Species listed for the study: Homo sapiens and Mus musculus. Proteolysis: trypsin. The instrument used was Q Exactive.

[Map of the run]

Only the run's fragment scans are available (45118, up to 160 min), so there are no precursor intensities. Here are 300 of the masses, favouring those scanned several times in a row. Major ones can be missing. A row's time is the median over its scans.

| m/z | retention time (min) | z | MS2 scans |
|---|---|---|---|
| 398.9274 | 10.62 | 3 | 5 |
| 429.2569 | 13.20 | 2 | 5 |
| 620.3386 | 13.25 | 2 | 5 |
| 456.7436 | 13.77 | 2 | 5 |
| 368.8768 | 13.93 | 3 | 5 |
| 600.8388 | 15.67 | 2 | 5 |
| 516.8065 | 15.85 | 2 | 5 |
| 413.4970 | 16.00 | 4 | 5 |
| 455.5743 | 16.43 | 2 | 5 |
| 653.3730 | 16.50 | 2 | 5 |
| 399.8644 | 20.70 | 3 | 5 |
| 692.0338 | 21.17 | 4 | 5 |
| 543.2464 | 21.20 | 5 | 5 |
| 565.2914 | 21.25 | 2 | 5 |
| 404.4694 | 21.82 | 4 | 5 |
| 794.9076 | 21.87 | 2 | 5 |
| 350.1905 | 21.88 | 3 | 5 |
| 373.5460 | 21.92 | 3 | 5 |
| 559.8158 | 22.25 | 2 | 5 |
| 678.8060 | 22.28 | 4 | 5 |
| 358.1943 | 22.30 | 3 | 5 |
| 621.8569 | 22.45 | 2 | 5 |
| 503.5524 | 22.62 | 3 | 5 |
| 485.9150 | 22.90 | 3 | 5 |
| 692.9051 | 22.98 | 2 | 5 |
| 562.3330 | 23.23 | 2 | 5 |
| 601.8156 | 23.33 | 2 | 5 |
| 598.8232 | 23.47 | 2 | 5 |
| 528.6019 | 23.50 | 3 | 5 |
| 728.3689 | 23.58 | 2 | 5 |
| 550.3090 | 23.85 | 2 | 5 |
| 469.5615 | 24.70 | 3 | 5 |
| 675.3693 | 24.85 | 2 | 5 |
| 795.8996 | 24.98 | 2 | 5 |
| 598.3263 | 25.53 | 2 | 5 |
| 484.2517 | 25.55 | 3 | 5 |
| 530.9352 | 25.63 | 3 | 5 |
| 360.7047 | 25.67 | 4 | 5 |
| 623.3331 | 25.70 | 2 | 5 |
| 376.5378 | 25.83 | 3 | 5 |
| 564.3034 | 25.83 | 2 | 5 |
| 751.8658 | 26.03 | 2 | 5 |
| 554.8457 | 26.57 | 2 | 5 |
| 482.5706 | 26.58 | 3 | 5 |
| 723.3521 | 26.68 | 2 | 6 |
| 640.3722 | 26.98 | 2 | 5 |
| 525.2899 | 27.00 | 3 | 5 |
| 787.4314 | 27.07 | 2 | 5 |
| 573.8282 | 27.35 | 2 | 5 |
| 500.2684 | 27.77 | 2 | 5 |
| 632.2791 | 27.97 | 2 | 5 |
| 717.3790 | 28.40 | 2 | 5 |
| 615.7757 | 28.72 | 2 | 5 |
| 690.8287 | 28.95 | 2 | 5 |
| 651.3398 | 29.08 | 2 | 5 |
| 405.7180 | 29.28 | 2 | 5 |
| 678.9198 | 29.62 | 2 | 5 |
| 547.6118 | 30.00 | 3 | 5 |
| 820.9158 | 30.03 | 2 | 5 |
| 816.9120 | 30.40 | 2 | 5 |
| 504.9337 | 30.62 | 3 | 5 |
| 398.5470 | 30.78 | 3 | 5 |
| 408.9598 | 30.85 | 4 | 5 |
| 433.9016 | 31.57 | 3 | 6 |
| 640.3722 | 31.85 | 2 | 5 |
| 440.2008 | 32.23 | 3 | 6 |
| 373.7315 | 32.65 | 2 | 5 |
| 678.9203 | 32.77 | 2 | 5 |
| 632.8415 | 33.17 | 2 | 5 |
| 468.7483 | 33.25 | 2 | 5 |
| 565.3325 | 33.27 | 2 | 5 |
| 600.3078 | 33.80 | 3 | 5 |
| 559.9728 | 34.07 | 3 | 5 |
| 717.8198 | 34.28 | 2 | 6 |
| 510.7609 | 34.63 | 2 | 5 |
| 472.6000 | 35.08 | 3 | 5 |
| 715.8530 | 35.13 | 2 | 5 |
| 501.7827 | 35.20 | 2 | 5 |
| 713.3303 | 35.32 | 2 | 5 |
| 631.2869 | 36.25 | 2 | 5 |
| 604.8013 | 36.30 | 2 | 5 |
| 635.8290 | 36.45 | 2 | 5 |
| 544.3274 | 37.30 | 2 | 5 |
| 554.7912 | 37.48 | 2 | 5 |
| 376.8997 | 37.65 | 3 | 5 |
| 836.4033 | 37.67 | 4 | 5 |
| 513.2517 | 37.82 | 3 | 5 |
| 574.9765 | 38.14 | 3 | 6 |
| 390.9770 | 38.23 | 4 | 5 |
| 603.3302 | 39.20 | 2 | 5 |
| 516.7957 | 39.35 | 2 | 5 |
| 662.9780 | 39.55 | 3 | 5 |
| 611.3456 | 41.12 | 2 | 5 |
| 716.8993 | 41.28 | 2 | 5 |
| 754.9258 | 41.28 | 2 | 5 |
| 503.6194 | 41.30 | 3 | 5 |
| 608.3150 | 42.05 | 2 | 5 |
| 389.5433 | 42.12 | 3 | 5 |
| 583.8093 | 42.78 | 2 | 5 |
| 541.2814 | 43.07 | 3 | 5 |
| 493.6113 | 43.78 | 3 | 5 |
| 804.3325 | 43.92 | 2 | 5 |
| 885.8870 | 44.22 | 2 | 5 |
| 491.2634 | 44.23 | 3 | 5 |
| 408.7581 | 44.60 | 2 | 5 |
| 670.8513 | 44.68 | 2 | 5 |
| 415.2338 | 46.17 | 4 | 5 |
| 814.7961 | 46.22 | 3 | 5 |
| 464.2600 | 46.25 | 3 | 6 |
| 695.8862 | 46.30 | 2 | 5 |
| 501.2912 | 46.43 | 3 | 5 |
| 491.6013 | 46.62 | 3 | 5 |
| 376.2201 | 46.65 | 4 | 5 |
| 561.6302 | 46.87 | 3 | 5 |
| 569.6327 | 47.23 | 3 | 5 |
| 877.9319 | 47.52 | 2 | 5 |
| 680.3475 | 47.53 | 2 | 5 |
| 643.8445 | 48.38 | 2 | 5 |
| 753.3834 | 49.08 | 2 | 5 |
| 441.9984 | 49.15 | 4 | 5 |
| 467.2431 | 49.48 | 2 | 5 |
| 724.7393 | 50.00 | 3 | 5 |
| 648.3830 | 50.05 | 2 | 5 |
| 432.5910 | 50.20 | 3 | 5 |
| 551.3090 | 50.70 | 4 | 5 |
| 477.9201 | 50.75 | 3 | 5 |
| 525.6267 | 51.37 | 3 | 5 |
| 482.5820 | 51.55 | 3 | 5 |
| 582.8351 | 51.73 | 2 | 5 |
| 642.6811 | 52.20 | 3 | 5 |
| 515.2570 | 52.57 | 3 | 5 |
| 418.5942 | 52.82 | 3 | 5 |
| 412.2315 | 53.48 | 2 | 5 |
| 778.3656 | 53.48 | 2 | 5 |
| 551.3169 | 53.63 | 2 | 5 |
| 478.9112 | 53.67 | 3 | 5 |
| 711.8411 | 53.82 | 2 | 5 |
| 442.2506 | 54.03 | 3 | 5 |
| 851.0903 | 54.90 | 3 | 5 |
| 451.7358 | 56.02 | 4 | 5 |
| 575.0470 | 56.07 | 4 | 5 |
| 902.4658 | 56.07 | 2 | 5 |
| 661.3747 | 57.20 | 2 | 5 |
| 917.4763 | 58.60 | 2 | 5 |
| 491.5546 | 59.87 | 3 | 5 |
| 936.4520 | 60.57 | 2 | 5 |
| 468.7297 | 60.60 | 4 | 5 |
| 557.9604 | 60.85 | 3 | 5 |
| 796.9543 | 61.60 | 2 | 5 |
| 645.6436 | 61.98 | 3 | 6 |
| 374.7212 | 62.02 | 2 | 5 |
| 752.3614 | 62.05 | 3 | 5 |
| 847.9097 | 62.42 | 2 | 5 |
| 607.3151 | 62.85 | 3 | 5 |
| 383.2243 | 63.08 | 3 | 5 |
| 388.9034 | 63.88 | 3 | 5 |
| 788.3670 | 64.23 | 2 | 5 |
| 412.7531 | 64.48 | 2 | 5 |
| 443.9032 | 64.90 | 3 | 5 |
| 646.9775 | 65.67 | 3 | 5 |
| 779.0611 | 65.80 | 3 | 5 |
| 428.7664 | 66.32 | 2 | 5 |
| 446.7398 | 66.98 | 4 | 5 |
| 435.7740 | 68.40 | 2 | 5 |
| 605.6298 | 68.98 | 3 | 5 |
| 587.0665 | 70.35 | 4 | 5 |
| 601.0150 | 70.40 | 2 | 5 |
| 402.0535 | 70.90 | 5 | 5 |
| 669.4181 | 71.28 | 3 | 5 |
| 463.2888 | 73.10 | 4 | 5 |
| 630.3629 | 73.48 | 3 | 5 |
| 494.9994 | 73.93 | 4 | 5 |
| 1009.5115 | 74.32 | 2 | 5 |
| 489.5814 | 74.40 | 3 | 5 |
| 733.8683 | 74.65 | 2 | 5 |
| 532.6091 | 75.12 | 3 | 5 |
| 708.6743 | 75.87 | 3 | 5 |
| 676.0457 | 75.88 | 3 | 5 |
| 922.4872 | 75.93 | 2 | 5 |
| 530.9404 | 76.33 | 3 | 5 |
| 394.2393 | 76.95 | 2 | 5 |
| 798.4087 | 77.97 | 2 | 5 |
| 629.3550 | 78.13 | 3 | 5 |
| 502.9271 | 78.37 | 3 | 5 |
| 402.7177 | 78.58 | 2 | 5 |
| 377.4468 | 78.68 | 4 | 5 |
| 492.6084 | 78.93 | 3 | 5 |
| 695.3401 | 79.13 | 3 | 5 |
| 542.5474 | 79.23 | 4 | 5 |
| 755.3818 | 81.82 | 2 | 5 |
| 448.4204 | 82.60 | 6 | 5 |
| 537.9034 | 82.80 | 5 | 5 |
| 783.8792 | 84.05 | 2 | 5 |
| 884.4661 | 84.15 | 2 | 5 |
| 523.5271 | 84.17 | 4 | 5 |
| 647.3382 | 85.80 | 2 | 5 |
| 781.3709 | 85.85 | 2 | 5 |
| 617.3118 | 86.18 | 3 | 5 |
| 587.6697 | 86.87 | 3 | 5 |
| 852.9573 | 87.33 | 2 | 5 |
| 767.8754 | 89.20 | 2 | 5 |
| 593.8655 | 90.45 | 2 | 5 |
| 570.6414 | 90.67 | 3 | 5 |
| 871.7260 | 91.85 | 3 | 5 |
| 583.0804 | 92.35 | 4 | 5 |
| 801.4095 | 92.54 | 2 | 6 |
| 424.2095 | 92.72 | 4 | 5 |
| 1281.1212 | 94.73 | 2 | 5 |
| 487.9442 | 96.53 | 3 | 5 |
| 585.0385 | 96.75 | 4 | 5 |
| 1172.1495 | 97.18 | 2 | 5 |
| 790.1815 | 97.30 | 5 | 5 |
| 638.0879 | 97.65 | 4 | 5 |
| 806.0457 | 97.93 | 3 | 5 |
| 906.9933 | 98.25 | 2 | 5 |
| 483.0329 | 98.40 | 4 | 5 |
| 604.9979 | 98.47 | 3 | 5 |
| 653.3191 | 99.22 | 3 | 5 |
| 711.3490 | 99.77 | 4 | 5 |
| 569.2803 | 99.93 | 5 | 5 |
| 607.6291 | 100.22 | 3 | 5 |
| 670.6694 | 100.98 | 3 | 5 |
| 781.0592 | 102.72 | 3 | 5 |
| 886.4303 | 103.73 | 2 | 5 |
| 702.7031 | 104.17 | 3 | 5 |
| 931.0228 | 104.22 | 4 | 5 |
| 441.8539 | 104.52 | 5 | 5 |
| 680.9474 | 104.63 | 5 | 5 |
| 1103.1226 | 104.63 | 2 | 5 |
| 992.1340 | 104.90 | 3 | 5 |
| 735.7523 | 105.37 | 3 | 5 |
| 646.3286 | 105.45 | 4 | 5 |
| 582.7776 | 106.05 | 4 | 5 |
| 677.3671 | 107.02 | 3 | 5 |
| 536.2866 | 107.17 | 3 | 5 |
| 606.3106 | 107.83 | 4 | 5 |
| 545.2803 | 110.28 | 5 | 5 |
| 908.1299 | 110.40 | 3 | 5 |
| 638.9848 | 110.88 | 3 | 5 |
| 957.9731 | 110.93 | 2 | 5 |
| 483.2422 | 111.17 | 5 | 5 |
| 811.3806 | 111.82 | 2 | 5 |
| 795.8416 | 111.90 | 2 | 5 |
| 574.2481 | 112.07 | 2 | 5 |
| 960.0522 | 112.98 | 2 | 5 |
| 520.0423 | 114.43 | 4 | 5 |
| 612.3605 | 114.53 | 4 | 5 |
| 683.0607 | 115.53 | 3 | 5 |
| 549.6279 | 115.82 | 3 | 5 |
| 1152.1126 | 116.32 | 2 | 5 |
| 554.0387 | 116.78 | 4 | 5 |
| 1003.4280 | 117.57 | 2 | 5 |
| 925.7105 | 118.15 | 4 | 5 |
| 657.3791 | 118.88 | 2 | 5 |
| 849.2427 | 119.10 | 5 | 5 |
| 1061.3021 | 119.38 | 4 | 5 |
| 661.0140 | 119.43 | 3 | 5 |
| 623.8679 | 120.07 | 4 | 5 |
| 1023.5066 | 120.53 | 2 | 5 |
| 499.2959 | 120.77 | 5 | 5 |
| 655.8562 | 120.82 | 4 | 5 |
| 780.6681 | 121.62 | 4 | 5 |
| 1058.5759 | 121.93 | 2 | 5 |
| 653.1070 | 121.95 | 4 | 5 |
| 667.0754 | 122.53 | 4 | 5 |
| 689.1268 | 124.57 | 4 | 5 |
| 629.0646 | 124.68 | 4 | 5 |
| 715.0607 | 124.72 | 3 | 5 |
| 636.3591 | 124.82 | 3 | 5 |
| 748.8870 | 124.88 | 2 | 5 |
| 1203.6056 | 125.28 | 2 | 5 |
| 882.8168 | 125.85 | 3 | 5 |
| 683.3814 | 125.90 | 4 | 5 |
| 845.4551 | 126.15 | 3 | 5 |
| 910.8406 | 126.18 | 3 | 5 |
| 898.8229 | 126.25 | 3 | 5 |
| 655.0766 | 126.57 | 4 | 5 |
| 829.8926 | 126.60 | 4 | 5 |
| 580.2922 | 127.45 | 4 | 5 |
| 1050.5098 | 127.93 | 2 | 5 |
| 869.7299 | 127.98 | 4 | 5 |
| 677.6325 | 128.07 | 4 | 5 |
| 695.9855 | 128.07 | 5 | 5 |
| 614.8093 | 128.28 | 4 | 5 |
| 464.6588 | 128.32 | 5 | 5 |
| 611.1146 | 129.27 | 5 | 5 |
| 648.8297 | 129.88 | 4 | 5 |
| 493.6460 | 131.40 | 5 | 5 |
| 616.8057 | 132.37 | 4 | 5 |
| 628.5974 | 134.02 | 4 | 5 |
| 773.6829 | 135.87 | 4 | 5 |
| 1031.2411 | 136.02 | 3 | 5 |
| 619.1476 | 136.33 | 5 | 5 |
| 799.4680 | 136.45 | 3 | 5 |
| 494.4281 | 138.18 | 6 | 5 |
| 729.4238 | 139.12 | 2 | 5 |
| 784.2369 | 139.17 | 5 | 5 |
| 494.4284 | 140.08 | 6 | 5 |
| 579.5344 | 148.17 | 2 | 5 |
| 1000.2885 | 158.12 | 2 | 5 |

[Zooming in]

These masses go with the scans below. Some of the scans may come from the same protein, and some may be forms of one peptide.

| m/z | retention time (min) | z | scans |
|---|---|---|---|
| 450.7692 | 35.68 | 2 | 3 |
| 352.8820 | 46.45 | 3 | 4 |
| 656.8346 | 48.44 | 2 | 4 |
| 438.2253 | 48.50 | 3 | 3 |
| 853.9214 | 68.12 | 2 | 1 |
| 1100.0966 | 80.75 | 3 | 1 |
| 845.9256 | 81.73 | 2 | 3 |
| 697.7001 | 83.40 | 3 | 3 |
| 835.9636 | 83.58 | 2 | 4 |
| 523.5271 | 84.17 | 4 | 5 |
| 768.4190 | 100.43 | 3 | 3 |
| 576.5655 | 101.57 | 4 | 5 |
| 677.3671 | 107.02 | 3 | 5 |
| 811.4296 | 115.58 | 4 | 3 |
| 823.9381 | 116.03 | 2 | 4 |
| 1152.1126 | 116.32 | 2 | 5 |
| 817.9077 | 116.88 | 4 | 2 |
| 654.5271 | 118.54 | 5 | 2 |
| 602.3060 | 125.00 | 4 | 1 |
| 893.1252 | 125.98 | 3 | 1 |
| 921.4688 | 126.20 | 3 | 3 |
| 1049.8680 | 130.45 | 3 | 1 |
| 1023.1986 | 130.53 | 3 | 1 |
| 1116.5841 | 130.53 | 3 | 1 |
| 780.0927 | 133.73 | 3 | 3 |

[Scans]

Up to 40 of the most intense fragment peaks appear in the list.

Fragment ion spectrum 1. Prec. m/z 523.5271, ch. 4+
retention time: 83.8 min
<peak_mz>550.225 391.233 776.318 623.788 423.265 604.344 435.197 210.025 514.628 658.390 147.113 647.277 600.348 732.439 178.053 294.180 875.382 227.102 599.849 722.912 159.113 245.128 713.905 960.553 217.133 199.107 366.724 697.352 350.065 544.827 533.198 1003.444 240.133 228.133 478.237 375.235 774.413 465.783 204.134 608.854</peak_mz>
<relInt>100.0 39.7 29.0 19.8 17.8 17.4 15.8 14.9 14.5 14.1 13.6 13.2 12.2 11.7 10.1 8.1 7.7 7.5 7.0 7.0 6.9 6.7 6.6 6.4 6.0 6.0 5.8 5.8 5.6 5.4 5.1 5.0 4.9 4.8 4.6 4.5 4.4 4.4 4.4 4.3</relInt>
Labelled peaks: y1 147.113; y2 294.180; y3 391.233; y5 604.344; y6 732.439; y6^2 366.724; y7^2 423.265; y8 960.553; y9^2 544.827; y10^2 608.854; y11^2 658.390; y12^2 722.912; y13^3 514.628; b3 435.197; b4 550.225; b5 647.277; b6 776.318; b7 875.382; b8 1003.444; b10^2 623.788; y10-H2O^2 599.849; y10-NH3^2 600.348; y12-H2O^2 713.905; b4-NH3 533.198; int. PE-CO 199.107; int. PF-CO 217.133; int. PE 227.102; int. VQ 228.133; int. PF 245.128; int. PEVQKD 697.352
Best candidate: RYDDPEVQKDIKNVPFK
Probability correct: 99%
Also possible: none found
Source protein: Stress-70 protein, mitochondrial (HSPA9, P38646)

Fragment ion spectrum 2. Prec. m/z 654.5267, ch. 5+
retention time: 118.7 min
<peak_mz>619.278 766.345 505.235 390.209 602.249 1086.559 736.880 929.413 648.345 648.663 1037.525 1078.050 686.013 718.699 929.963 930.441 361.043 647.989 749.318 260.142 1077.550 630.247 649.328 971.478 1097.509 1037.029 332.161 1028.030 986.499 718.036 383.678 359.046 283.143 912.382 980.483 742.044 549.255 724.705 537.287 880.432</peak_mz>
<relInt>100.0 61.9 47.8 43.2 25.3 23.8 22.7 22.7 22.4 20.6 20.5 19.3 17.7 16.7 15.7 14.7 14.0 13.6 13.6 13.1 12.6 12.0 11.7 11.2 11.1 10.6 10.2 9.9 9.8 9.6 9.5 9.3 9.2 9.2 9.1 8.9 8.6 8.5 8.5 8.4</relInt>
Labelled peaks: y3 390.209; y4 505.235; y5 619.278; y6 766.345; y6^2 383.678; y7 929.413; y9 1097.509; y9^2 549.255; b2 260.142; b16^2 880.432; b17^2 929.963; b18^2 986.499; b19^2 1037.029; b20^2 1086.559; b20^3 724.705; y5-NH3 602.249; y6-NH3 749.318; y7-NH3 912.382; b19-H2O^2 1028.030; b20-H2O^2 1077.550; b20-NH3^2 1078.050; int. PAY 332.161; b19^2+i 1037.525
Best candidate: MKETAENYLGHTAKNAVITVPAYFNDSQR
Probability correct: 90%
Also possible: none found
Source protein: Stress-70 protein, mitochondrial (HSPA9, P38646)

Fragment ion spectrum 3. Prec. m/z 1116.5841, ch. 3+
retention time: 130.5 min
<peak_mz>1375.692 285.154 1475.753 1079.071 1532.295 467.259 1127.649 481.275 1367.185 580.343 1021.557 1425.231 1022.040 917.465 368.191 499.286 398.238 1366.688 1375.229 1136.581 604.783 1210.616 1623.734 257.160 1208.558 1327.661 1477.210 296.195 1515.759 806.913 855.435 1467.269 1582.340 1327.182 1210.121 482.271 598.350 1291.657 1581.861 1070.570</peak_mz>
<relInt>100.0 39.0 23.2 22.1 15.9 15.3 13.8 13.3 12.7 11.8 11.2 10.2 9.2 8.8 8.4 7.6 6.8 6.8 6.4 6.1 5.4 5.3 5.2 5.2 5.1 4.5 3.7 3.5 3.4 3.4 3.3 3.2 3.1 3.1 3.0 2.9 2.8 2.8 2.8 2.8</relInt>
Labelled peaks: y11 1127.649; y19^2 1021.557; y20^2 1079.071; y21^2 1136.581; y22^2 1210.121; y23^2 1291.657; y24^2 1327.182; y25^2 1375.692; y26^2 1425.231; y27^2 1475.753; y28^2 1532.295; b3 285.154; b4 398.238; b5 499.286; b6 598.350; y20-NH3^2 1070.570; y25-H2O^2 1366.688; y25-NH3^2 1367.185; b5-H2O 481.275; b6-H2O 580.343; a3 257.160; y22^2+i 1210.616
Best candidate: NAVITVPAYFN(deam)DSQRQATKDAGQISGLNVLR
Probability correct: 90%
Also possible: none found
Source protein: Stress-70 protein, mitochondrial (HSPA9, P38646)

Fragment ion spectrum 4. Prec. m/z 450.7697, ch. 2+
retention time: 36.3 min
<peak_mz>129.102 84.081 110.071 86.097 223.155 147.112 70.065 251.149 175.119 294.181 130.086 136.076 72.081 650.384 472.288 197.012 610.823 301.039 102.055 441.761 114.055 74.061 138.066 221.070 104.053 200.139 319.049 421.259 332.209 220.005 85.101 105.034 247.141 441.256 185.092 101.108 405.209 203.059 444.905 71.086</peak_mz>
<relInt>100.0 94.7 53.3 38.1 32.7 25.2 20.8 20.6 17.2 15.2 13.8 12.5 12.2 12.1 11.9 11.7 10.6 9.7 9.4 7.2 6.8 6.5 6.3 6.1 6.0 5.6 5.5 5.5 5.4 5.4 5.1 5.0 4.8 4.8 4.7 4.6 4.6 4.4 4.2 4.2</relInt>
Labelled peaks: y1 147.112; y2 294.181; y5 650.384; b2 251.149; y1-H2O 129.102; y1-NH3 130.086; y3-H2O 405.209; b3-H2O 332.209; a2 223.155; precursor-H2O^2 441.761; Imm-V 72.081; Imm-K-NH3 84.081; Imm-L/I 86.097; Imm-K 101.108; Imm-E 102.055; Imm-H 110.071
Best candidate: HIVKEFK
Probability correct: 95%
Also possible: none found
Source protein: Stress-70 protein, mitochondrial (HSPA9, P38646)

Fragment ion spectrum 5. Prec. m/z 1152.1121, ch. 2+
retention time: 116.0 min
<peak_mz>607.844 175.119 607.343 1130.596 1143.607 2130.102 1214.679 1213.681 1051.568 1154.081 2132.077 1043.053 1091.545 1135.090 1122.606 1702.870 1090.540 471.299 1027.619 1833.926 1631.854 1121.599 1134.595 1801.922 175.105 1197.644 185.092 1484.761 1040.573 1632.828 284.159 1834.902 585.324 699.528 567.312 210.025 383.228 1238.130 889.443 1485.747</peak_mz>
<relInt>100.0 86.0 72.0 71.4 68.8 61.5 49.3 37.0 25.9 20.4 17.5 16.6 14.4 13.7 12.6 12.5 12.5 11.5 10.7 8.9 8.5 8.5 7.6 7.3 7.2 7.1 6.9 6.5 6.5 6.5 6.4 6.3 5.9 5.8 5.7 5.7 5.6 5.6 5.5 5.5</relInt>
Labelled peaks: y1 175.119; y4 471.299; y9 1027.619; y11 1213.681; y11^2 607.343; b6 585.324; b11 1090.540; b2-H2O 185.092; b6-H2O 567.312; a2 175.105; precursor-NH3^2 1143.607; int. PSV 284.159; int. PSVV 383.228; y11^2+i 607.844; b11+i 1091.545; y11+i 1214.679
Best candidate: TTPSVVAFTADGERLVGMPAKR
Probability correct: 60%
Also possible: none found
Source protein: Stress-70 protein, mitochondrial (HSPA9, P38646), if the peptide is right

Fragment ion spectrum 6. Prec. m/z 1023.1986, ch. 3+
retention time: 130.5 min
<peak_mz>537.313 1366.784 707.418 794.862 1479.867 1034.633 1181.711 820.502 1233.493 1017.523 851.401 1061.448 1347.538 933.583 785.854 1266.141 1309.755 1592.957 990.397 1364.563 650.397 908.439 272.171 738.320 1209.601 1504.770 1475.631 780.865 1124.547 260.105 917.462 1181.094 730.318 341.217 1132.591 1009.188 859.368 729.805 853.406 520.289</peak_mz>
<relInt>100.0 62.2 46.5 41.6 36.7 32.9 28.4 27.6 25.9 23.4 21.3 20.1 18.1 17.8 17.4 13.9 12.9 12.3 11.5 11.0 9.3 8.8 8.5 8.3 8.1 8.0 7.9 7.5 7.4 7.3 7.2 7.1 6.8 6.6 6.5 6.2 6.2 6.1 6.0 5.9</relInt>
Labelled peaks: y2 272.171; y5 537.313; y6 650.397; y7 707.418; y8 820.502; y9 933.583; y10 1034.633; y11 1181.711; y12 1309.755; y13 1366.784; y14 1479.867; y15 1592.957; b2 260.105; b6 730.318; b7 859.368; b8 990.397; b9 1061.448; b11 1233.493; b12 1347.538; b13 1475.631; b13^2 738.320; b14^2 794.862; b15^2 851.401; b20^2 1124.547; b21^2 1181.094; b22^2 1209.601; b23^2 1266.141; y5-NH3 520.289; b13-NH3^2 729.805; b14-H2O^2 785.854; precursor-NH3^3 1017.523
Best candidate: VC(cam)QGEREMAGDNKLLGQFTLIGIPPAPR
Probability correct: 99%
Also possible: none found
Source protein: Stress-70 protein, mitochondrial (HSPA9, P38646)

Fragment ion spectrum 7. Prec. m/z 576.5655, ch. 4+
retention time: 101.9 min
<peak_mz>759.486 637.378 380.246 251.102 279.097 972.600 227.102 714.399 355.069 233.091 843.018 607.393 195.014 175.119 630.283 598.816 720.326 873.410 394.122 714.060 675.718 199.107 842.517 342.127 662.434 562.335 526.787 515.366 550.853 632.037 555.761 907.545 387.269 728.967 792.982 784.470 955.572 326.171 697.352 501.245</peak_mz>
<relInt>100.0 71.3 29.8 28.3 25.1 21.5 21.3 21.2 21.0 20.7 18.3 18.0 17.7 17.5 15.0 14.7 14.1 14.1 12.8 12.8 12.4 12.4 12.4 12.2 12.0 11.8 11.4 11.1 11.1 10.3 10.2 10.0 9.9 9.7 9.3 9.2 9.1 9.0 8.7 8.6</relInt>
Labelled peaks: y1 175.119; y3 387.269; y4 515.366; y5 662.434; y6 759.486; y6^2 380.246; y8 972.600; y9^2 550.853; y10^2 607.393; y13^2 792.982; y14^2 842.517; y16^2 955.572; y16^3 637.378; y17^3 675.718; y18^3 714.060; b2 279.097; b3 394.122; y13-NH3^2 784.470; a2 251.102; int. PE-CO 199.107; int. PE 227.102; int. PEV 326.171; int. DPE 342.127; int. PEVQKD 697.352; y18^3+i 714.399; y14^2+i 843.018
Best candidate: YDDPEVQKDIKNVPFKIVR
Probability correct: 99%
Also possible: none found
Source protein: Stress-70 protein, mitochondrial (HSPA9, P38646)

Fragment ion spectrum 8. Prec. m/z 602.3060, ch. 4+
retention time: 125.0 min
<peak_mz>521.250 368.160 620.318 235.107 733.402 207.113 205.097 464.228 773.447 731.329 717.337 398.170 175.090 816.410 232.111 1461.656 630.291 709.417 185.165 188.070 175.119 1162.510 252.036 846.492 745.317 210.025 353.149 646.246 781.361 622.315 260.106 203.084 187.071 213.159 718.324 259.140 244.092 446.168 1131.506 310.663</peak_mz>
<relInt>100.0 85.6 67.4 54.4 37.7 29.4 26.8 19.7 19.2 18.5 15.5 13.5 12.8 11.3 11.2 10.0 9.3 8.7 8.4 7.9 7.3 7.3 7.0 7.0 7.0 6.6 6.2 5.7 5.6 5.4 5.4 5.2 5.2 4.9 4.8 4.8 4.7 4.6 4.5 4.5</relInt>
Labelled peaks: y1 175.119; y4 464.228; y5 521.250; y6 620.318; y6^2 310.663; y7 733.402; y8 846.492; b2 203.084; b4 446.168; b6 646.246; b7 745.317; b11 1162.510; b14 1461.656; b14^2 731.329; y2-NH3 259.140; a2 175.090; int. VI-CO 185.165; int. DA 187.071; int. VI 213.159; int. MQ-CO 232.111; int. QD 244.092; int. MQ 260.106
Best candidate: AMQDAEVSKSDIGEVILVGGMTR
Probability correct: 99%
Also possible: none found
Source protein: Stress-70 protein, mitochondrial (HSPA9, P38646)

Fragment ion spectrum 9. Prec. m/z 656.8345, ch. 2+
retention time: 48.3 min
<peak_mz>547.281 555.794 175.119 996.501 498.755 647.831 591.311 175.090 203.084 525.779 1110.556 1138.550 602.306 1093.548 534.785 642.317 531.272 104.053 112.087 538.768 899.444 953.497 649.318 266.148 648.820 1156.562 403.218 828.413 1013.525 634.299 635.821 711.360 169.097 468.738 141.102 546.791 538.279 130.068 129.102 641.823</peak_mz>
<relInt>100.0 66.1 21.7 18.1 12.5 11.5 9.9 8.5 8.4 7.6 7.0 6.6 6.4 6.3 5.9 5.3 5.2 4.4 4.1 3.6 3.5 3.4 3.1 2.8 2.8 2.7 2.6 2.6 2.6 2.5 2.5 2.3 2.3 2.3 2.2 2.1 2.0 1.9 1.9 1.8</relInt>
Labelled peaks: y1 175.119; y4 531.272; y5 602.306; y9 1013.525; y10^2 555.794; y11^2 591.311; b2 203.084; b7 711.360; b11 1138.550; y7-NH3 828.413; y8-NH3 899.444; y9-NH3 996.501; y9-NH3^2 498.755; y10-NH3 1093.548; y10-H2O^2 546.791; y10-NH3^2 547.281; a2 175.090; a11 1110.556; precursor-H2O^2 647.831; int. AP-CO 141.102; int. AP 169.097; int. APP 266.148; Imm-M 104.053; Imm-R-NH3 112.087
Best candidate: MAPPASRAPQMR
Probability correct: 99%
Also possible: none found
Source protein: Coiled-coil-helix-coiled-coil-helix domain-containing protein 2 (CHCHD2, Q9Y6H1) (or a close relative)

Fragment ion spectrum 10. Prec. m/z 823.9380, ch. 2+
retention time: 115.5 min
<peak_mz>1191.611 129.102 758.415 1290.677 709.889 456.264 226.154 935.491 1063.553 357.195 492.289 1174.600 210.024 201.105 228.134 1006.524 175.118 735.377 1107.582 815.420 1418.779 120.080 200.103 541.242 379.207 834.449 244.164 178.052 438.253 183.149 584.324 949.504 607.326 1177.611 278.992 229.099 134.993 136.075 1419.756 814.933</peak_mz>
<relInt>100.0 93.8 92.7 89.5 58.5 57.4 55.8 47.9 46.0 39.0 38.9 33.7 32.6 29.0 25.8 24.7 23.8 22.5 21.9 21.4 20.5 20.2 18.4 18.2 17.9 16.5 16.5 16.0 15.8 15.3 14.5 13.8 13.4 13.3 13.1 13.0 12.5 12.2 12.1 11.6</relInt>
Labelled peaks: y1 175.118; y3 379.207; y4 492.289; y5 607.326; y6 735.377; y7 834.449; y8 935.491; y9 1063.553; y10 1191.611; y11 1290.677; y12 1418.779; y12^2 709.889; y13^2 758.415; b2 229.099; b3 357.195; b4 456.264; b5 584.324; b4-H2O 438.253; a2 201.105; precursor-H2O^2 814.933; precursor-NH3^2 815.420; int. PK 226.154; int. VQ 228.134; Imm-F 120.080
Best candidate: MPKVQQTVQDLFGR
Probability correct: 99%
Also possible: none found
Source protein: Stress-70 protein, mitochondrial (HSPA9, P38646)

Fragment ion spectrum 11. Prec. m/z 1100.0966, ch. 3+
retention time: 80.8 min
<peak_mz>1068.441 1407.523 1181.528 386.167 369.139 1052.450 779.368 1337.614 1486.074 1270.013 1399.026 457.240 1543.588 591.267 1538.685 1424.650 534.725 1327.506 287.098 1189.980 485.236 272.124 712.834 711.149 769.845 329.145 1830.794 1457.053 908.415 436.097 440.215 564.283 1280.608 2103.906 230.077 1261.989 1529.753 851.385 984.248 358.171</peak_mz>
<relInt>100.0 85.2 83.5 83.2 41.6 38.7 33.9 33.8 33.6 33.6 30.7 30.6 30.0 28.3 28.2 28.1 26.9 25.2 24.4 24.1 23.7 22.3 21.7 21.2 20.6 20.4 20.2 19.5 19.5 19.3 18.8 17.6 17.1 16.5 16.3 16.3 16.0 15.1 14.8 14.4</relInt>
Labelled peaks: y4 564.283; y6 779.368; y7 908.415; y8 1068.441; y8^2 534.725; y9 1181.528; y9^2 591.267; y10 1280.608; y11 1337.614; y12 1424.650; y12^2 712.834; y13 1538.685; y13^2 769.845; y14^2 851.385; y15 1830.794; y18 2103.906; y18^2 1052.450; y20^2 1189.980; y22^2 1327.506; y23^2 1407.523; y24^2 1457.053; b3 329.145; b4 386.167; b5 485.236; y23-NH3^2 1399.026; b4-NH3 369.139; a4 358.171; a5 457.240; int. ND 230.077; int. DGV 272.124; int. NDG 287.098; int. C(cam)DC(cam) 436.097
Best candidate: VNDGVC(cam)DC(cam)C(cam)DGTDEYNSGVIC(cam)ENTC(cam)KEK
Probability correct: 99%
Also possible: none found
Source protein: Glucosidase 2 subunit beta (PRKCSH, P14314)

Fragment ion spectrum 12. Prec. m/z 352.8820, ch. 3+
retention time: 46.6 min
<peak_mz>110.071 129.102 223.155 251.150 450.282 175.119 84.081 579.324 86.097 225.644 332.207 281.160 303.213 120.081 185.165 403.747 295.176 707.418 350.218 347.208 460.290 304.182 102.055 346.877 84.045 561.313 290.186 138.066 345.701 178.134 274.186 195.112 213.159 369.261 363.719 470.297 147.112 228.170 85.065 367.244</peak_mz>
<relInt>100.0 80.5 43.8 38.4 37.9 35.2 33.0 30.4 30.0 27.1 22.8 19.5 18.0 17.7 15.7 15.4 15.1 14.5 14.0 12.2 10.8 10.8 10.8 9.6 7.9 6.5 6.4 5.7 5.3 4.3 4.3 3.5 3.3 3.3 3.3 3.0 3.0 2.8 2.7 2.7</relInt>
Against scan 4, the neutral mass is about 156.10 Da heavier. Recurring here: scan 4's b2. Shifted by that mass: scan 4's y1 to 303.213 (y2 here), y2 to 450.282 (y3 here).
Labelled peaks: y1 175.119; y2 303.213; y3 450.282; y3^2 225.644; y4 579.324; y5 707.418; y6^2 403.747; y7^2 460.290; b2 251.150; b3 350.218; b5^2 304.182; y4-H2O 561.313; y4-H2O^2 281.160; y5-NH3^2 345.701; b3-H2O 332.207; b5-H2O^2 295.176; a2 223.155; precursor-H2O^3 346.877; precursor-NH3^3 347.208; int. IV-CO 185.165; int. IV 213.159; int. VK 228.170; int. IVKE 470.297; Imm-E-H2O 84.045; Imm-K-NH3 84.081; Imm-L/I 86.097; Imm-E 102.055; Imm-H 110.071; Imm-F 120.081
Best candidate: HIVKEFKR
Probability correct: 99%
Also possible: none found
Source protein: Stress-70 protein, mitochondrial (HSPA9, P38646)

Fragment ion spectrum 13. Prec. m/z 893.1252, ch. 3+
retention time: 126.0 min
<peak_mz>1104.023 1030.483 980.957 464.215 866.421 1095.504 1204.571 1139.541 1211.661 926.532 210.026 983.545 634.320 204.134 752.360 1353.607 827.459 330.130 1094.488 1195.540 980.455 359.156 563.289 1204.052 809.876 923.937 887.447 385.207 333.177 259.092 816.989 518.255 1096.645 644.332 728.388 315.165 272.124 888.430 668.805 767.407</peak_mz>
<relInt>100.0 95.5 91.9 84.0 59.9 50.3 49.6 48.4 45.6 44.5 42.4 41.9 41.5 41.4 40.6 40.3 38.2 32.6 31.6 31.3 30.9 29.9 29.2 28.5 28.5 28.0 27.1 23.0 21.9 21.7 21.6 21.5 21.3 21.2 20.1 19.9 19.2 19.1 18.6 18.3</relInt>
Labelled peaks: y2 204.134; y3 333.177; y4 464.215; y5 563.289; y6 634.320; y9 980.455; y10 1094.488; y11 1195.540; y13 1353.607; b4 359.156; b8 728.388; b9 827.459; b10 926.532; b11 983.545; b12 1096.645; b13 1211.661; y3-H2O 315.165; y13-NH3^2 668.805; precursor-NH3^3 887.447; int. VGID 385.207
Best candidate: ASEAIKGAVVGIDLGTTNSC(cam)VAVMEGK
Probability correct: 99%
Also possible: none found
Source protein: Stress-70 protein, mitochondrial (HSPA9, P38646)

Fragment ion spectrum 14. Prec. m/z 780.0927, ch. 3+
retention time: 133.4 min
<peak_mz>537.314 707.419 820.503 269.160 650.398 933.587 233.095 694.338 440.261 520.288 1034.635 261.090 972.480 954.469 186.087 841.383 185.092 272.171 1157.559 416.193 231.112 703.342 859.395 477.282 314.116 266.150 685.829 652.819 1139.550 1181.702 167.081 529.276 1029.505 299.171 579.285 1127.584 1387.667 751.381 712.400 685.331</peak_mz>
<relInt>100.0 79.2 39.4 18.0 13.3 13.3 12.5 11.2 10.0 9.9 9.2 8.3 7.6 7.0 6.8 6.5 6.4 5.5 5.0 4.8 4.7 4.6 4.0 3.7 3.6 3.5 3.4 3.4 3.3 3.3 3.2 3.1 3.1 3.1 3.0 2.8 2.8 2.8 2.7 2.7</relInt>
Against scan 6, the neutral mass is about 729.32 Da lighter. Shared peaks include scan 6's y2, y5, y6, y7, y8, y9, y10 and y11.
Labelled peaks: y2 272.171; y4 440.261; y5 537.314; y5^2 269.160; y6 650.398; y7 707.419; y8 820.503; y9 933.587; y10 1034.635; y11 1181.702; b2 261.090; b8 859.395; b9 972.480; b10 1029.505; b11 1157.559; b11^2 579.285; b12^2 652.819; b13^2 703.342; y5-NH3 520.288; b3-H2O 314.116; b8-H2O 841.383; b9-H2O 954.469; b11-H2O 1139.550; b13-H2O 1387.667; b13-H2O^2 694.338; a2 233.095; int. GQ 186.087; int. PPA 266.150; int. LGQ 299.171
Best candidate: EMAGDNKLLGQFTLIGIPPAPR
Probability correct: 99%
Also possible: none found
Source protein: Stress-70 protein, mitochondrial (HSPA9, P38646)

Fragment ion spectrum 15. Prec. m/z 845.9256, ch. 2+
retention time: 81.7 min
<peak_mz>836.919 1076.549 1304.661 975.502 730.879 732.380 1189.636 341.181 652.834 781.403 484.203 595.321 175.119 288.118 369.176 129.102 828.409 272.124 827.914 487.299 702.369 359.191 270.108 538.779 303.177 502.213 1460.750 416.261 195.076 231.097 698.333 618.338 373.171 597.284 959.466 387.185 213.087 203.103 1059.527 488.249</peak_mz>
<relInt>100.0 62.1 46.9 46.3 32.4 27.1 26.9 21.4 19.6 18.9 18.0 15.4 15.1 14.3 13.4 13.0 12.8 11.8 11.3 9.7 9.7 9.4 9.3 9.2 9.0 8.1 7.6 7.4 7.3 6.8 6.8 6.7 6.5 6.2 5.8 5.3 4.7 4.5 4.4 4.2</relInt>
Labelled peaks: y1 175.119; y2 303.177; y3 416.261; y4 487.299; y5 618.338; y6 732.380; y8 975.502; y9 1076.549; y9^2 538.779; y10 1189.636; y10^2 595.321; y11 1304.661; y11^2 652.834; y12^2 702.369; y13 1460.750; y13^2 730.879; y14^2 781.403; b2 231.097; b3 288.118; b4 387.185; b5 502.213; b9 959.466; y9-NH3 1059.527; b2-H2O 213.087; b3-H2O 270.108; b4-H2O 369.176; b5-H2O 484.203; b6-H2O 597.284; b7-H2O 698.333; a2 203.103; a4 359.191; precursor-H2O^2 836.919; int. GVD 272.124; int. TGVD 373.171
Best candidate: ETGVDLTKDNMALQR
Probability correct: 99%
Also possible: none found
Source protein: Stress-70 protein, mitochondrial (HSPA9, P38646)

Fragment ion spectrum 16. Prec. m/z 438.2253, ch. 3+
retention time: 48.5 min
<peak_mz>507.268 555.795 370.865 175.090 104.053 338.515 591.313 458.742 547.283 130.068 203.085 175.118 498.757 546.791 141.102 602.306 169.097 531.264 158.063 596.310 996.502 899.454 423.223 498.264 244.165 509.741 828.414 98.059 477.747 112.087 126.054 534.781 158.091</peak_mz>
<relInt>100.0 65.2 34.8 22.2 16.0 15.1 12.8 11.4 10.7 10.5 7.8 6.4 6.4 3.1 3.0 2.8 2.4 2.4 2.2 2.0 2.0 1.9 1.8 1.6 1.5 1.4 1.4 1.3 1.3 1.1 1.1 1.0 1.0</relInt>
Same neutral mass as scan 9, at another charge and at about the same time. Recurring here: that scan's b2, y1, y5, y10^2 and y11^2.
Labelled peaks: y1 175.118; y5 602.306; y7^2 423.223; y8^2 458.742; y9^2 507.268; y9^3 338.515; y10^2 555.795; y10^3 370.865; y11^2 591.313; b2 203.085; y1-NH3 158.091; y7-NH3 828.414; y8-NH3 899.454; y9-NH3 996.502; y9-H2O^2 498.264; y9-NH3^2 498.757; y10-H2O^2 546.791; y10-NH3^2 547.283; a2 175.090; int. AP-CO 141.102; int. AP 169.097; Imm-M 104.053; Imm-R-NH3 112.087
Best candidate: MAPPASRAPQMR
Probability correct: 99%
Also possible: none found
Source protein: Coiled-coil-helix-coiled-coil-helix domain-containing protein 2 (CHCHD2, Q9Y6H1) (or a close relative)

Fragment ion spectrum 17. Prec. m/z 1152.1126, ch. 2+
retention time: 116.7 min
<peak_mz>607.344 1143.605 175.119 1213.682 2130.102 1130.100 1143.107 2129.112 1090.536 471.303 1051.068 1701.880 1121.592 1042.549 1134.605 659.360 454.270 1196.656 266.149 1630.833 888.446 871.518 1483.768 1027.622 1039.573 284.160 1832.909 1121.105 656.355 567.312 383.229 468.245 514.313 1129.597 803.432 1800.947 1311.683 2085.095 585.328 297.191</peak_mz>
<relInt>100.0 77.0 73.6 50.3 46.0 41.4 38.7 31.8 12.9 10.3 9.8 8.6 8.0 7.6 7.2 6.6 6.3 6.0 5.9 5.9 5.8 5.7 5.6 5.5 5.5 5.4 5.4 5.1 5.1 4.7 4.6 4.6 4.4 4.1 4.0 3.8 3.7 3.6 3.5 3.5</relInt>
Labelled peaks: y1 175.119; y4 471.303; y6 659.360; y8 871.518; y9 1027.622; y11 1213.682; y11^2 607.344; y20^2 1051.068; b6 585.328; b7 656.355; b8 803.432; b11 1090.536; b17 1701.880; b18 1832.909; b21 2129.112; y4-NH3 454.270; y11-NH3 1196.656; y12-NH3 1311.683; y14-NH3 1483.768; y15-NH3 1630.833; y17-NH3 1800.947; y20-NH3^2 1042.549; b5-H2O 468.245; b6-H2O 567.312; precursor-H2O^2 1143.107; precursor-NH3^2 1143.605; int. PSV-H2O 266.149; int. PSV 284.160; int. PAK 297.191; int. PSVV 383.229; b21+i 2130.102
Best candidate: TTPSVVAFTADGERLVGMPAKR
Probability correct: 99%
Also possible: none found
Source protein: Stress-70 protein, mitochondrial (HSPA9, P38646)

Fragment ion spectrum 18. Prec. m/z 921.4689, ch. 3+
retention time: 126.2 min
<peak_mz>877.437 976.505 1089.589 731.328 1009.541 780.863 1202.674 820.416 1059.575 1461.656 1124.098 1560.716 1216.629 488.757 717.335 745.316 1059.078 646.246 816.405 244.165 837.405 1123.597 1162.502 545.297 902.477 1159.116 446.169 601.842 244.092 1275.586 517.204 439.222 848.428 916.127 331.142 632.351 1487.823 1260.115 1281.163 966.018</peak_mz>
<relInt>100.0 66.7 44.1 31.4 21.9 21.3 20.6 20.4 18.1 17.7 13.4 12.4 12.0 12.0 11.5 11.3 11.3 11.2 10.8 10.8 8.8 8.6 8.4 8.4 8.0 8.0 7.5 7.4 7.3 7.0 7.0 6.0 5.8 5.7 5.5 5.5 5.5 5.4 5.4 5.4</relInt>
Against scan 8, the neutral mass is about 356.19 Da heavier. Recurring here: scan 8's b4, b6, b7, b11, b14 and b14^2. Shifted by that mass, divided by the ion's charge: that scan's y4 to 820.416 (y7 here), y5 to 877.437 (y8 here), y6 to 976.505 (y9 here), y6^2 to 488.757 (y9^2 here), y7 to 1089.589 (y10 here).
Labelled peaks: y2 244.165; y5 632.351; y7 820.416; y8 877.437; y8^2 439.222; y9 976.505; y9^2 488.757; y10 1089.589; y10^2 545.297; y11 1202.674; y11^2 601.842; y18^2 966.018; y19^2 1009.541; y20^2 1059.078; y21^2 1123.597; y22^2 1159.116; y23^2 1216.629; b3 331.142; b4 446.169; b5 517.204; b6 646.246; b7 745.316; b11 1162.502; b12 1275.586; b14 1461.656; b14^2 731.328; b15 1560.716; b15^2 780.863; b16^2 837.405; b24^2 1260.115; int. QD 244.092; y20^2+i 1059.575; y21^2+i 1124.098
Best candidate: AMQDAEVSKSDIGEVILVGGMTRMPK
Probability correct: 99%
Also possible: none found
Source protein: Stress-70 protein, mitochondrial (HSPA9, P38646)

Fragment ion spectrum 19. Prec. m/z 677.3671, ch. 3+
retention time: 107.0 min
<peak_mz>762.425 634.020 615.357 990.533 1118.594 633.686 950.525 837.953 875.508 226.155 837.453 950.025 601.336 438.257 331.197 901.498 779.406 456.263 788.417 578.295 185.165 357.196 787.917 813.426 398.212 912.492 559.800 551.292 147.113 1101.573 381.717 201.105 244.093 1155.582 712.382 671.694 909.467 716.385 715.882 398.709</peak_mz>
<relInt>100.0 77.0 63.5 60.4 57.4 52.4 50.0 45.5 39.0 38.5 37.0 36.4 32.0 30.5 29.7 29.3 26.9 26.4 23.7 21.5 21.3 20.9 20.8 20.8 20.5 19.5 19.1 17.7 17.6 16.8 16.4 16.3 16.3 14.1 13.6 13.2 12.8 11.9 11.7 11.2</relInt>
Against scan 10, the neutral mass is about 383.22 Da heavier. Recurring here: scan 10's b3 and b4. Moved by the same mass, divided by the ion's charge: scan 10's y3 to 762.425 (y7 here), y4 to 875.508 (y8 here), y5 to 990.533 (y9 here), y6 to 1118.594 (y10 here), y12^2 to 901.498 (y16^2 here).
Labelled peaks: y1 147.113; y3 331.197; y6 615.357; y7 762.425; y7^2 381.717; y8 875.508; y8^2 438.257; y9 990.533; y10 1118.594; y10^2 559.800; y14^2 787.917; y15^2 837.453; y16^2 901.498; y16^3 601.336; y17^2 950.025; y17^3 633.686; b3 357.196; b4 456.263; b6 712.382; b7 813.426; b8 912.492; b10 1155.582; b10^2 578.295; y10-NH3 1101.573; y10-NH3^2 551.292; y14-NH3^2 779.406; b7-H2O^2 398.212; b7-NH3^2 398.709; a2 201.105; precursor-NH3^3 671.694; int. PK 226.155; int. QD 244.093; y17^3+i 634.020; y14^2+i 788.417; y15^2+i 837.953; y17^2+i 950.525
Best candidate: MPKVQQTVQDLFGRAPSK
Probability correct: 99%
Also possible: none found
Source protein: Stress-70 protein, mitochondrial (HSPA9, P38646)

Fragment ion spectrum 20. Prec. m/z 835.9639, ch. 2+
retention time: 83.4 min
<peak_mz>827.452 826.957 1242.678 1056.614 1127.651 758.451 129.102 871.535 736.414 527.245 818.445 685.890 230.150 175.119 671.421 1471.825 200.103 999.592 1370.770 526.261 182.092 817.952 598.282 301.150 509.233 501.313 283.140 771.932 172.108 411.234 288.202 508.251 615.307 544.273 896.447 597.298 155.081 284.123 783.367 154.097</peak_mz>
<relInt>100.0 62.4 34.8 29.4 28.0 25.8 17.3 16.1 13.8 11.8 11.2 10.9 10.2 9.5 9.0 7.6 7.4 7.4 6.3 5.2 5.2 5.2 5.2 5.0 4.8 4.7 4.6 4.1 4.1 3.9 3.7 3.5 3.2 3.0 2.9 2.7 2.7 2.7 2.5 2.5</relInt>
Labelled peaks: y1 175.119; y2 288.202; y4 501.313; y6 671.421; y7 758.451; y8 871.535; y9 999.592; y10 1056.614; y11 1127.651; y12 1242.678; y13 1370.770; y13^2 685.890; y14 1471.825; y14^2 736.414; y15^2 771.932; b2 200.103; b3 301.150; b5 544.273; b6 615.307; b2-H2O 182.092; b3-H2O 283.140; b3-NH3 284.123; b4-H2O 411.234; b5-H2O 526.261; b5-NH3 527.245; b6-H2O 597.298; b6-NH3 598.282; b8-NH3 783.367; b9-NH3 896.447; a2 172.108; precursor-H2O^2 826.957; precursor-NH3^2 827.452; int. TK 230.150
Best candidate: QATKDAGQISGLNVLR
Probability correct: 99%
Also possible: none found
Source protein: Stress-70 protein, mitochondrial (HSPA9, P38646)

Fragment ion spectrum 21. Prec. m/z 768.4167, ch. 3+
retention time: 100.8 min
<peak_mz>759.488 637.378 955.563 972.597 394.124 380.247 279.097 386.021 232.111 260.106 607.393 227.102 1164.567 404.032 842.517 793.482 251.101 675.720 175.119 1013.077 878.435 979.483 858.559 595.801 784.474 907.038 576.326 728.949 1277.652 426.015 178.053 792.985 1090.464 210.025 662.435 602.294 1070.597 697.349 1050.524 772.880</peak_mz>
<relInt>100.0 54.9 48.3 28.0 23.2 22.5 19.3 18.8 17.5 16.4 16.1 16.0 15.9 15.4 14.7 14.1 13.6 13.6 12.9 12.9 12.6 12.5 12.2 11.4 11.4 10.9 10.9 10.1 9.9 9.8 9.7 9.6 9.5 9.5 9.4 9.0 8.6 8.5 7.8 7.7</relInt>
Same neutral mass as scan 7, at another charge. The peaks in common include scan 7's y6^2, y8, y10^2, y13^2, y14^2, y16^2, y16^3 and y17^3.
Labelled peaks: y1 175.119; y5 662.435; y6 759.488; y6^2 380.247; y7 858.559; y8 972.597; y10^2 607.393; y12^2 728.949; y13^2 792.985; y14^2 842.517; y15^2 907.038; y16^2 955.563; y16^3 637.378; y17^2 1013.077; y17^3 675.720; y18^2 1070.597; b2 279.097; b3 394.124; b9 1090.464; b13^2 772.880; y13-NH3^2 784.474; a2 251.101; int. PE 227.102; int. PEVQKD 697.349; y13^2+i 793.482
Best candidate: YDDPEVQKDIKNVPFKIVR
Probability correct: 99%
Also possible: none found
Source protein: Stress-70 protein, mitochondrial (HSPA9, P38646)
Probable second peptide in the scan: C(cam)VINATGPFTDSVR [z=2] - b2 260.106; y8 878.435; y9 979.483; y10 1050.524; y11 1164.567; y12 1277.652

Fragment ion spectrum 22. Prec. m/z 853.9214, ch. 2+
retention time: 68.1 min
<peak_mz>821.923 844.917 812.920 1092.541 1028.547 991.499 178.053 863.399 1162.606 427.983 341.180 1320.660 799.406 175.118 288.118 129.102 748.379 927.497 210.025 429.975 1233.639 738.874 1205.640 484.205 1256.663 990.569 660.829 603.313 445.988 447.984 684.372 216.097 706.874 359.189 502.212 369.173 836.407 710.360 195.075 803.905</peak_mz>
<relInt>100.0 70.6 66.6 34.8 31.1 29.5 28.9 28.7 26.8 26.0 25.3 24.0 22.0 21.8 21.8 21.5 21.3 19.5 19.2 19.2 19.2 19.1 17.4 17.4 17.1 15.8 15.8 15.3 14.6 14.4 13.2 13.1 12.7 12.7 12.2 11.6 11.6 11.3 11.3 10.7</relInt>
Relative to scan 15, the neutral mass is about 15.99 Da heavier. Recurring here: that scan's b3, b5 and y1. Shifted by that mass, divided by the ion's charge: scan 15's y6 to 748.379, y8 to 991.499, y9 to 1092.541, y10^2 to 603.313, y11 to 1320.660.
Labelled peaks: y1 175.118; y6 748.379; y7 863.399; y8 991.499; y9 1092.541; y10^2 603.313; y11 1320.660; y11^2 660.829; y12^2 710.360; y13^2 738.874; b3 288.118; b5 502.212; y6-CH4SO 684.372; y7-CH4SO 799.406; y8-CH4SO 927.497; y9-CH4SO 1028.547; y13-CH4SO^2 706.874; b4-H2O 369.173; b5-H2O 484.205; precursor-CH4SO^2 821.923; precursor-H2O^2 844.917
Best candidate: ETGVDLTKDNM(ox)ALQR
Probability correct: 99%
Also possible: none found
Source protein: Stress-70 protein, mitochondrial (HSPA9, P38646)

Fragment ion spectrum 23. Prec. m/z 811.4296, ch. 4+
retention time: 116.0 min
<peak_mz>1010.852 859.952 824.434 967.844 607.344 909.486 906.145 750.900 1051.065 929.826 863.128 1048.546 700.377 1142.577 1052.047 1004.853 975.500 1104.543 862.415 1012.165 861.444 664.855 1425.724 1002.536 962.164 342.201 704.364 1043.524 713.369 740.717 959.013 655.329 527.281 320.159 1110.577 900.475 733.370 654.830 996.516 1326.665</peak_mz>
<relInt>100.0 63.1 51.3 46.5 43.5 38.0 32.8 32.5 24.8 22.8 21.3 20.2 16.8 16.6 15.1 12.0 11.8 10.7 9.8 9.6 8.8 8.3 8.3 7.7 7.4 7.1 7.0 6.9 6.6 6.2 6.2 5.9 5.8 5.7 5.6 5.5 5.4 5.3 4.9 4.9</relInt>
Labelled peaks: y11^2 607.344; y12^2 664.855; y13^2 700.377; y14^2 750.900; y15^2 824.434; y16^2 859.952; y17^2 909.486; y18^2 959.013; y19^2 1002.536; y20^2 1051.065; y25^3 863.128; y26^3 906.145; y27^3 929.826; y28^3 967.844; y29^3 1010.852; y30^3 1048.546; b3 342.201; b5 527.281; b11 1142.577; b13 1326.665; b14 1425.724; b14^2 713.369; y17-H2O^2 900.475; b13-H2O^2 654.830; b14-H2O^2 704.364; int. AFT 320.159; b13-H2O^2+i 655.329
Best candidate: VLENAEGARTTPSVVAFTADGERLVGMPAKR
Probability correct: 99%
Also possible: none found
Source protein: Stress-70 protein, mitochondrial (HSPA9, P38646)

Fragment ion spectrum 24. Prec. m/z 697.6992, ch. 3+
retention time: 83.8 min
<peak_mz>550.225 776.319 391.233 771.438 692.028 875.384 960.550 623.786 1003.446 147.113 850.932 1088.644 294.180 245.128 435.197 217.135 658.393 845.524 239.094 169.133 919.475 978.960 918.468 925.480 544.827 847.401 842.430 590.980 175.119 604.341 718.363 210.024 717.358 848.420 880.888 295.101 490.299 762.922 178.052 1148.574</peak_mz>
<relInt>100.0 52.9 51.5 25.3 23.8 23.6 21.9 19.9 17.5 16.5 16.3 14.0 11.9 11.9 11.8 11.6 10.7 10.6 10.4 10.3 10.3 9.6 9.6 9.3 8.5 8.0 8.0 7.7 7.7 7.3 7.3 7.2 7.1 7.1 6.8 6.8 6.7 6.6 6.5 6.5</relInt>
The same neutral mass as scan 1, at another charge and at about the same time. The peaks in common include that scan's b10^2, y1, y2, y3, y5, y8, y9^2 and y11^2.
Labelled peaks: y1 147.113; y2 294.180; y3 391.233; y4 490.299; y5 604.341; y7 845.524; y8 960.550; y9 1088.644; y9^2 544.827; y11^2 658.393; y13^2 771.438; b3 435.197; b4 550.225; b6 776.319; b7 875.384; b8 1003.446; b10^2 623.786; b14^2 850.932; y13-NH3^2 762.922; precursor-NH3^3 692.028; int. PF-CO 217.135; int. PF 245.128
Best candidate: RYDDPEVQKDIKNVPFK
Probability correct: 99%
Also possible: none found
Source protein: Stress-70 protein, mitochondrial (HSPA9, P38646)

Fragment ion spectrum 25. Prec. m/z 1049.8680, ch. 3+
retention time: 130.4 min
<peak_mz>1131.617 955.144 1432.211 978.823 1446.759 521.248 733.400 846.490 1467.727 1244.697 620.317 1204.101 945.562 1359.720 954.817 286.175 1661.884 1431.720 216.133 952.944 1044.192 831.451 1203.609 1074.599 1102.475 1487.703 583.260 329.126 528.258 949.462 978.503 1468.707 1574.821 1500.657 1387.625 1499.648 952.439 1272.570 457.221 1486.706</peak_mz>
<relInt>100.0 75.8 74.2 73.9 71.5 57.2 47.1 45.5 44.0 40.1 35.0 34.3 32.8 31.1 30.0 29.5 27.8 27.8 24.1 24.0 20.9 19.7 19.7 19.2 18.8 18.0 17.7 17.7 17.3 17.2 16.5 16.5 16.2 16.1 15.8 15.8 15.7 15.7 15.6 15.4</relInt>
Against scan 8, the neutral mass is about 741.39 Da heavier. Shared peaks include that scan's y5, y6, y7 and y8. Moved by the same mass: that scan's b6 to 1387.625 (b13 here), b7 to 1486.706 (b14 here).
Labelled peaks: y5 521.248; y6 620.317; y7 733.400; y8 846.490; y9 945.562; y10 1074.599; y11 1131.617; y12 1244.697; y13 1359.720; y14 1446.759; y16 1661.884; y16^2 831.451; y23^2 1203.609; y27^2 1431.720; b3 286.175; b13 1387.625; b14 1486.706; b18^2 952.439; b10-NH3^2 528.258; b14-H2O 1468.707; precursor-NH3^3 1044.192; int. SK 216.133; int. PCQ 329.126; int. PCQK 457.221; b18^2+i 952.944; y23^2+i 1204.101; y27^2+i 1432.211; b14+i 1487.703
Best candidate: TIAPCQKAMQDAEVSKSDIGEVILVGGMTR
Probability correct: 90%
Also possible: none found
Source protein: Stress-70 protein, mitochondrial (HSPA9, P38646)

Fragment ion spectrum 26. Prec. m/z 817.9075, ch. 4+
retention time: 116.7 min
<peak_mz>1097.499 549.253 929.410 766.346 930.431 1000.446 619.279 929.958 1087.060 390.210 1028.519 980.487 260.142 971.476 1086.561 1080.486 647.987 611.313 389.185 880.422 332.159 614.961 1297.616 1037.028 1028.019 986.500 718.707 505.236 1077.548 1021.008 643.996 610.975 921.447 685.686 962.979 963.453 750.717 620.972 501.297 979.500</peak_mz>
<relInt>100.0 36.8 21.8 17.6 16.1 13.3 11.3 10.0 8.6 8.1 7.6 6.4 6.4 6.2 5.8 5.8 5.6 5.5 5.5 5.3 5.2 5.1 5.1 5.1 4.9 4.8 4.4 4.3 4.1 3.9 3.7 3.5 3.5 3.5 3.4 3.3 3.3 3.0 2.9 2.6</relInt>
Same neutral mass as scan 2, at another charge, but 2 min earlier. Recurring here: that scan's b20^2, y3, y4, y5, y6, y7, y9 and y9^2.
Labelled peaks: y3 390.210; y4 505.236; y5 619.279; y6 766.346; y7 929.410; y8 1000.446; y9 1097.499; y9^2 549.253; y11 1297.616; b2 260.142; b3 389.185; b16^2 880.422; b17^2 929.958; b18^2 986.500; b19^2 1037.028; b20^2 1086.561; b17-NH3^2 921.447; b19-H2O^2 1028.019; b19-NH3^2 1028.519; b20-H2O^2 1077.548; int. PAY 332.159; b20^2+i 1087.060
Best candidate: MKETAENYLGHTAKNAVITVPAYFNDSQR
Probability correct: 99%
Also possible: none found
Source protein: Stress-70 protein, mitochondrial (HSPA9, P38646)

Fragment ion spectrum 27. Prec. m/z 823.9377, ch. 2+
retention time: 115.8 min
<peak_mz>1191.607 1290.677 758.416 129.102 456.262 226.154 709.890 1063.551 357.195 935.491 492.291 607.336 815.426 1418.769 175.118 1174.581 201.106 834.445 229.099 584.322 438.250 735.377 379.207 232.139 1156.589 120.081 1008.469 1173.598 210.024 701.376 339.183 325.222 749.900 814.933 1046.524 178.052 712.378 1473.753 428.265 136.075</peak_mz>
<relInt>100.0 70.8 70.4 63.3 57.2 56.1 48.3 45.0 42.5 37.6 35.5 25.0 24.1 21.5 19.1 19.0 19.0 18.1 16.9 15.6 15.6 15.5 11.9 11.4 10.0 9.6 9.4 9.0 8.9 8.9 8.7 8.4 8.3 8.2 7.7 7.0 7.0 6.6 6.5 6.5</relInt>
Same precursor as scan 10 and at about the same time. Shared peaks include that scan's y7, y8, y9, y10, y11, y12, y12^2 and y13^2.
Labelled peaks: y1 175.118; y2 232.139; y3 379.207; y4 492.291; y6 735.377; y7 834.445; y8 935.491; y9 1063.551; y10 1191.607; y11 1290.677; y12 1418.769; y12^2 709.890; y13^2 758.416; b2 229.099; b3 357.195; b4 456.262; b5 584.322; b6 712.378; y9-NH3 1046.524; y10-H2O 1173.598; y10-NH3 1174.581; y12-NH3^2 701.376; y13-NH3^2 749.900; b3-H2O 339.183; b4-H2O 438.250; a2 201.106; a4 428.265; precursor-H2O^2 814.933; precursor-NH3^2 815.426; int. PK 226.154; int. PKV 325.222; Imm-F 120.081
Best candidate: MPKVQQTVQDLFGR
Probability correct: 99%
Also possible: none found
Source protein: Stress-70 protein, mitochondrial (HSPA9, P38646)

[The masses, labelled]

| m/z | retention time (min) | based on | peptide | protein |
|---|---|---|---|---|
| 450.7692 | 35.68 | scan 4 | HIVKEFK | HSPA9 |
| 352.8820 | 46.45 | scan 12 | HIVKEFKR | HSPA9 |
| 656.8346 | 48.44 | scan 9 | MAPPASRAPQMR | CHCHD2 (or a close relative) |
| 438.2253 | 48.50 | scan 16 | MAPPASRAPQMR | CHCHD2 (or a close relative) |
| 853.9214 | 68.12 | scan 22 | ETGVDLTKDNM(ox)ALQR | HSPA9 |
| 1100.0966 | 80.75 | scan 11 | VNDGVC(cam)DC(cam)C(cam)DGTDEYNSGVIC(cam)ENTC(cam)KEK | PRKCSH |
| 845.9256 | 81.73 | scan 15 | ETGVDLTKDNMALQR | HSPA9 |
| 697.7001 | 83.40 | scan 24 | RYDDPEVQKDIKNVPFK | HSPA9 |
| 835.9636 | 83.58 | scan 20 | QATKDAGQISGLNVLR | HSPA9 |
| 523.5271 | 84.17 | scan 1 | RYDDPEVQKDIKNVPFK | HSPA9 |
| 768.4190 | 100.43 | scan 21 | YDDPEVQKDIKNVPFKIVR | HSPA9 |
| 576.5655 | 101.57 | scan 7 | YDDPEVQKDIKNVPFKIVR | HSPA9 |
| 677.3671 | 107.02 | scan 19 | MPKVQQTVQDLFGRAPSK | HSPA9 |
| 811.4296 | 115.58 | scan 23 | VLENAEGARTTPSVVAFTADGERLVGMPAKR | HSPA9 |
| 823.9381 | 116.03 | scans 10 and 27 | MPKVQQTVQDLFGR | HSPA9 |
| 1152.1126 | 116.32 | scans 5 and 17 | TTPSVVAFTADGERLVGMPAKR | HSPA9 |
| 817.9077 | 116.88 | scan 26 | MKETAENYLGHTAKNAVITVPAYFNDSQR | HSPA9 |
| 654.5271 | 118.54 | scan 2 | MKETAENYLGHTAKNAVITVPAYFNDSQR | HSPA9 |
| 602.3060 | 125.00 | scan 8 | AMQDAEVSKSDIGEVILVGGMTR | HSPA9 |
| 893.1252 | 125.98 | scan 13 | ASEAIKGAVVGIDLGTTNSC(cam)VAVMEGK | HSPA9 |
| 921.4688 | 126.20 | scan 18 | AMQDAEVSKSDIGEVILVGGMTRMPK | HSPA9 |
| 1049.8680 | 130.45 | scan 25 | TIAPCQKAMQDAEVSKSDIGEVILVGGMTR | HSPA9 |
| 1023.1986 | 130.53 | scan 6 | VC(cam)QGEREMAGDNKLLGQFTLIGIPPAPR | HSPA9 |
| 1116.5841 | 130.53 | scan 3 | NAVITVPAYFN(deam)DSQRQATKDAGQISGLNVLR | HSPA9 |
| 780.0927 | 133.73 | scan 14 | EMAGDNKLLGQFTLIGIPPAPR | HSPA9 |

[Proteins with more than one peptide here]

- Scans 1, 2, 3, 4, 6, 7, 8, 10, 12, 13, 14, 15, 17, 18, 19, 20, 21, 22, 23, 24, 25, 26 and 27: 18 peptides of Stress-70 protein, mitochondrial (HSPA9, P38646). These scans cover residues 47-73, 77-107, 127-146, 174-218, 285-307, 362-409 and 486-513 of its 679 residues. Scan 5 may belong here too.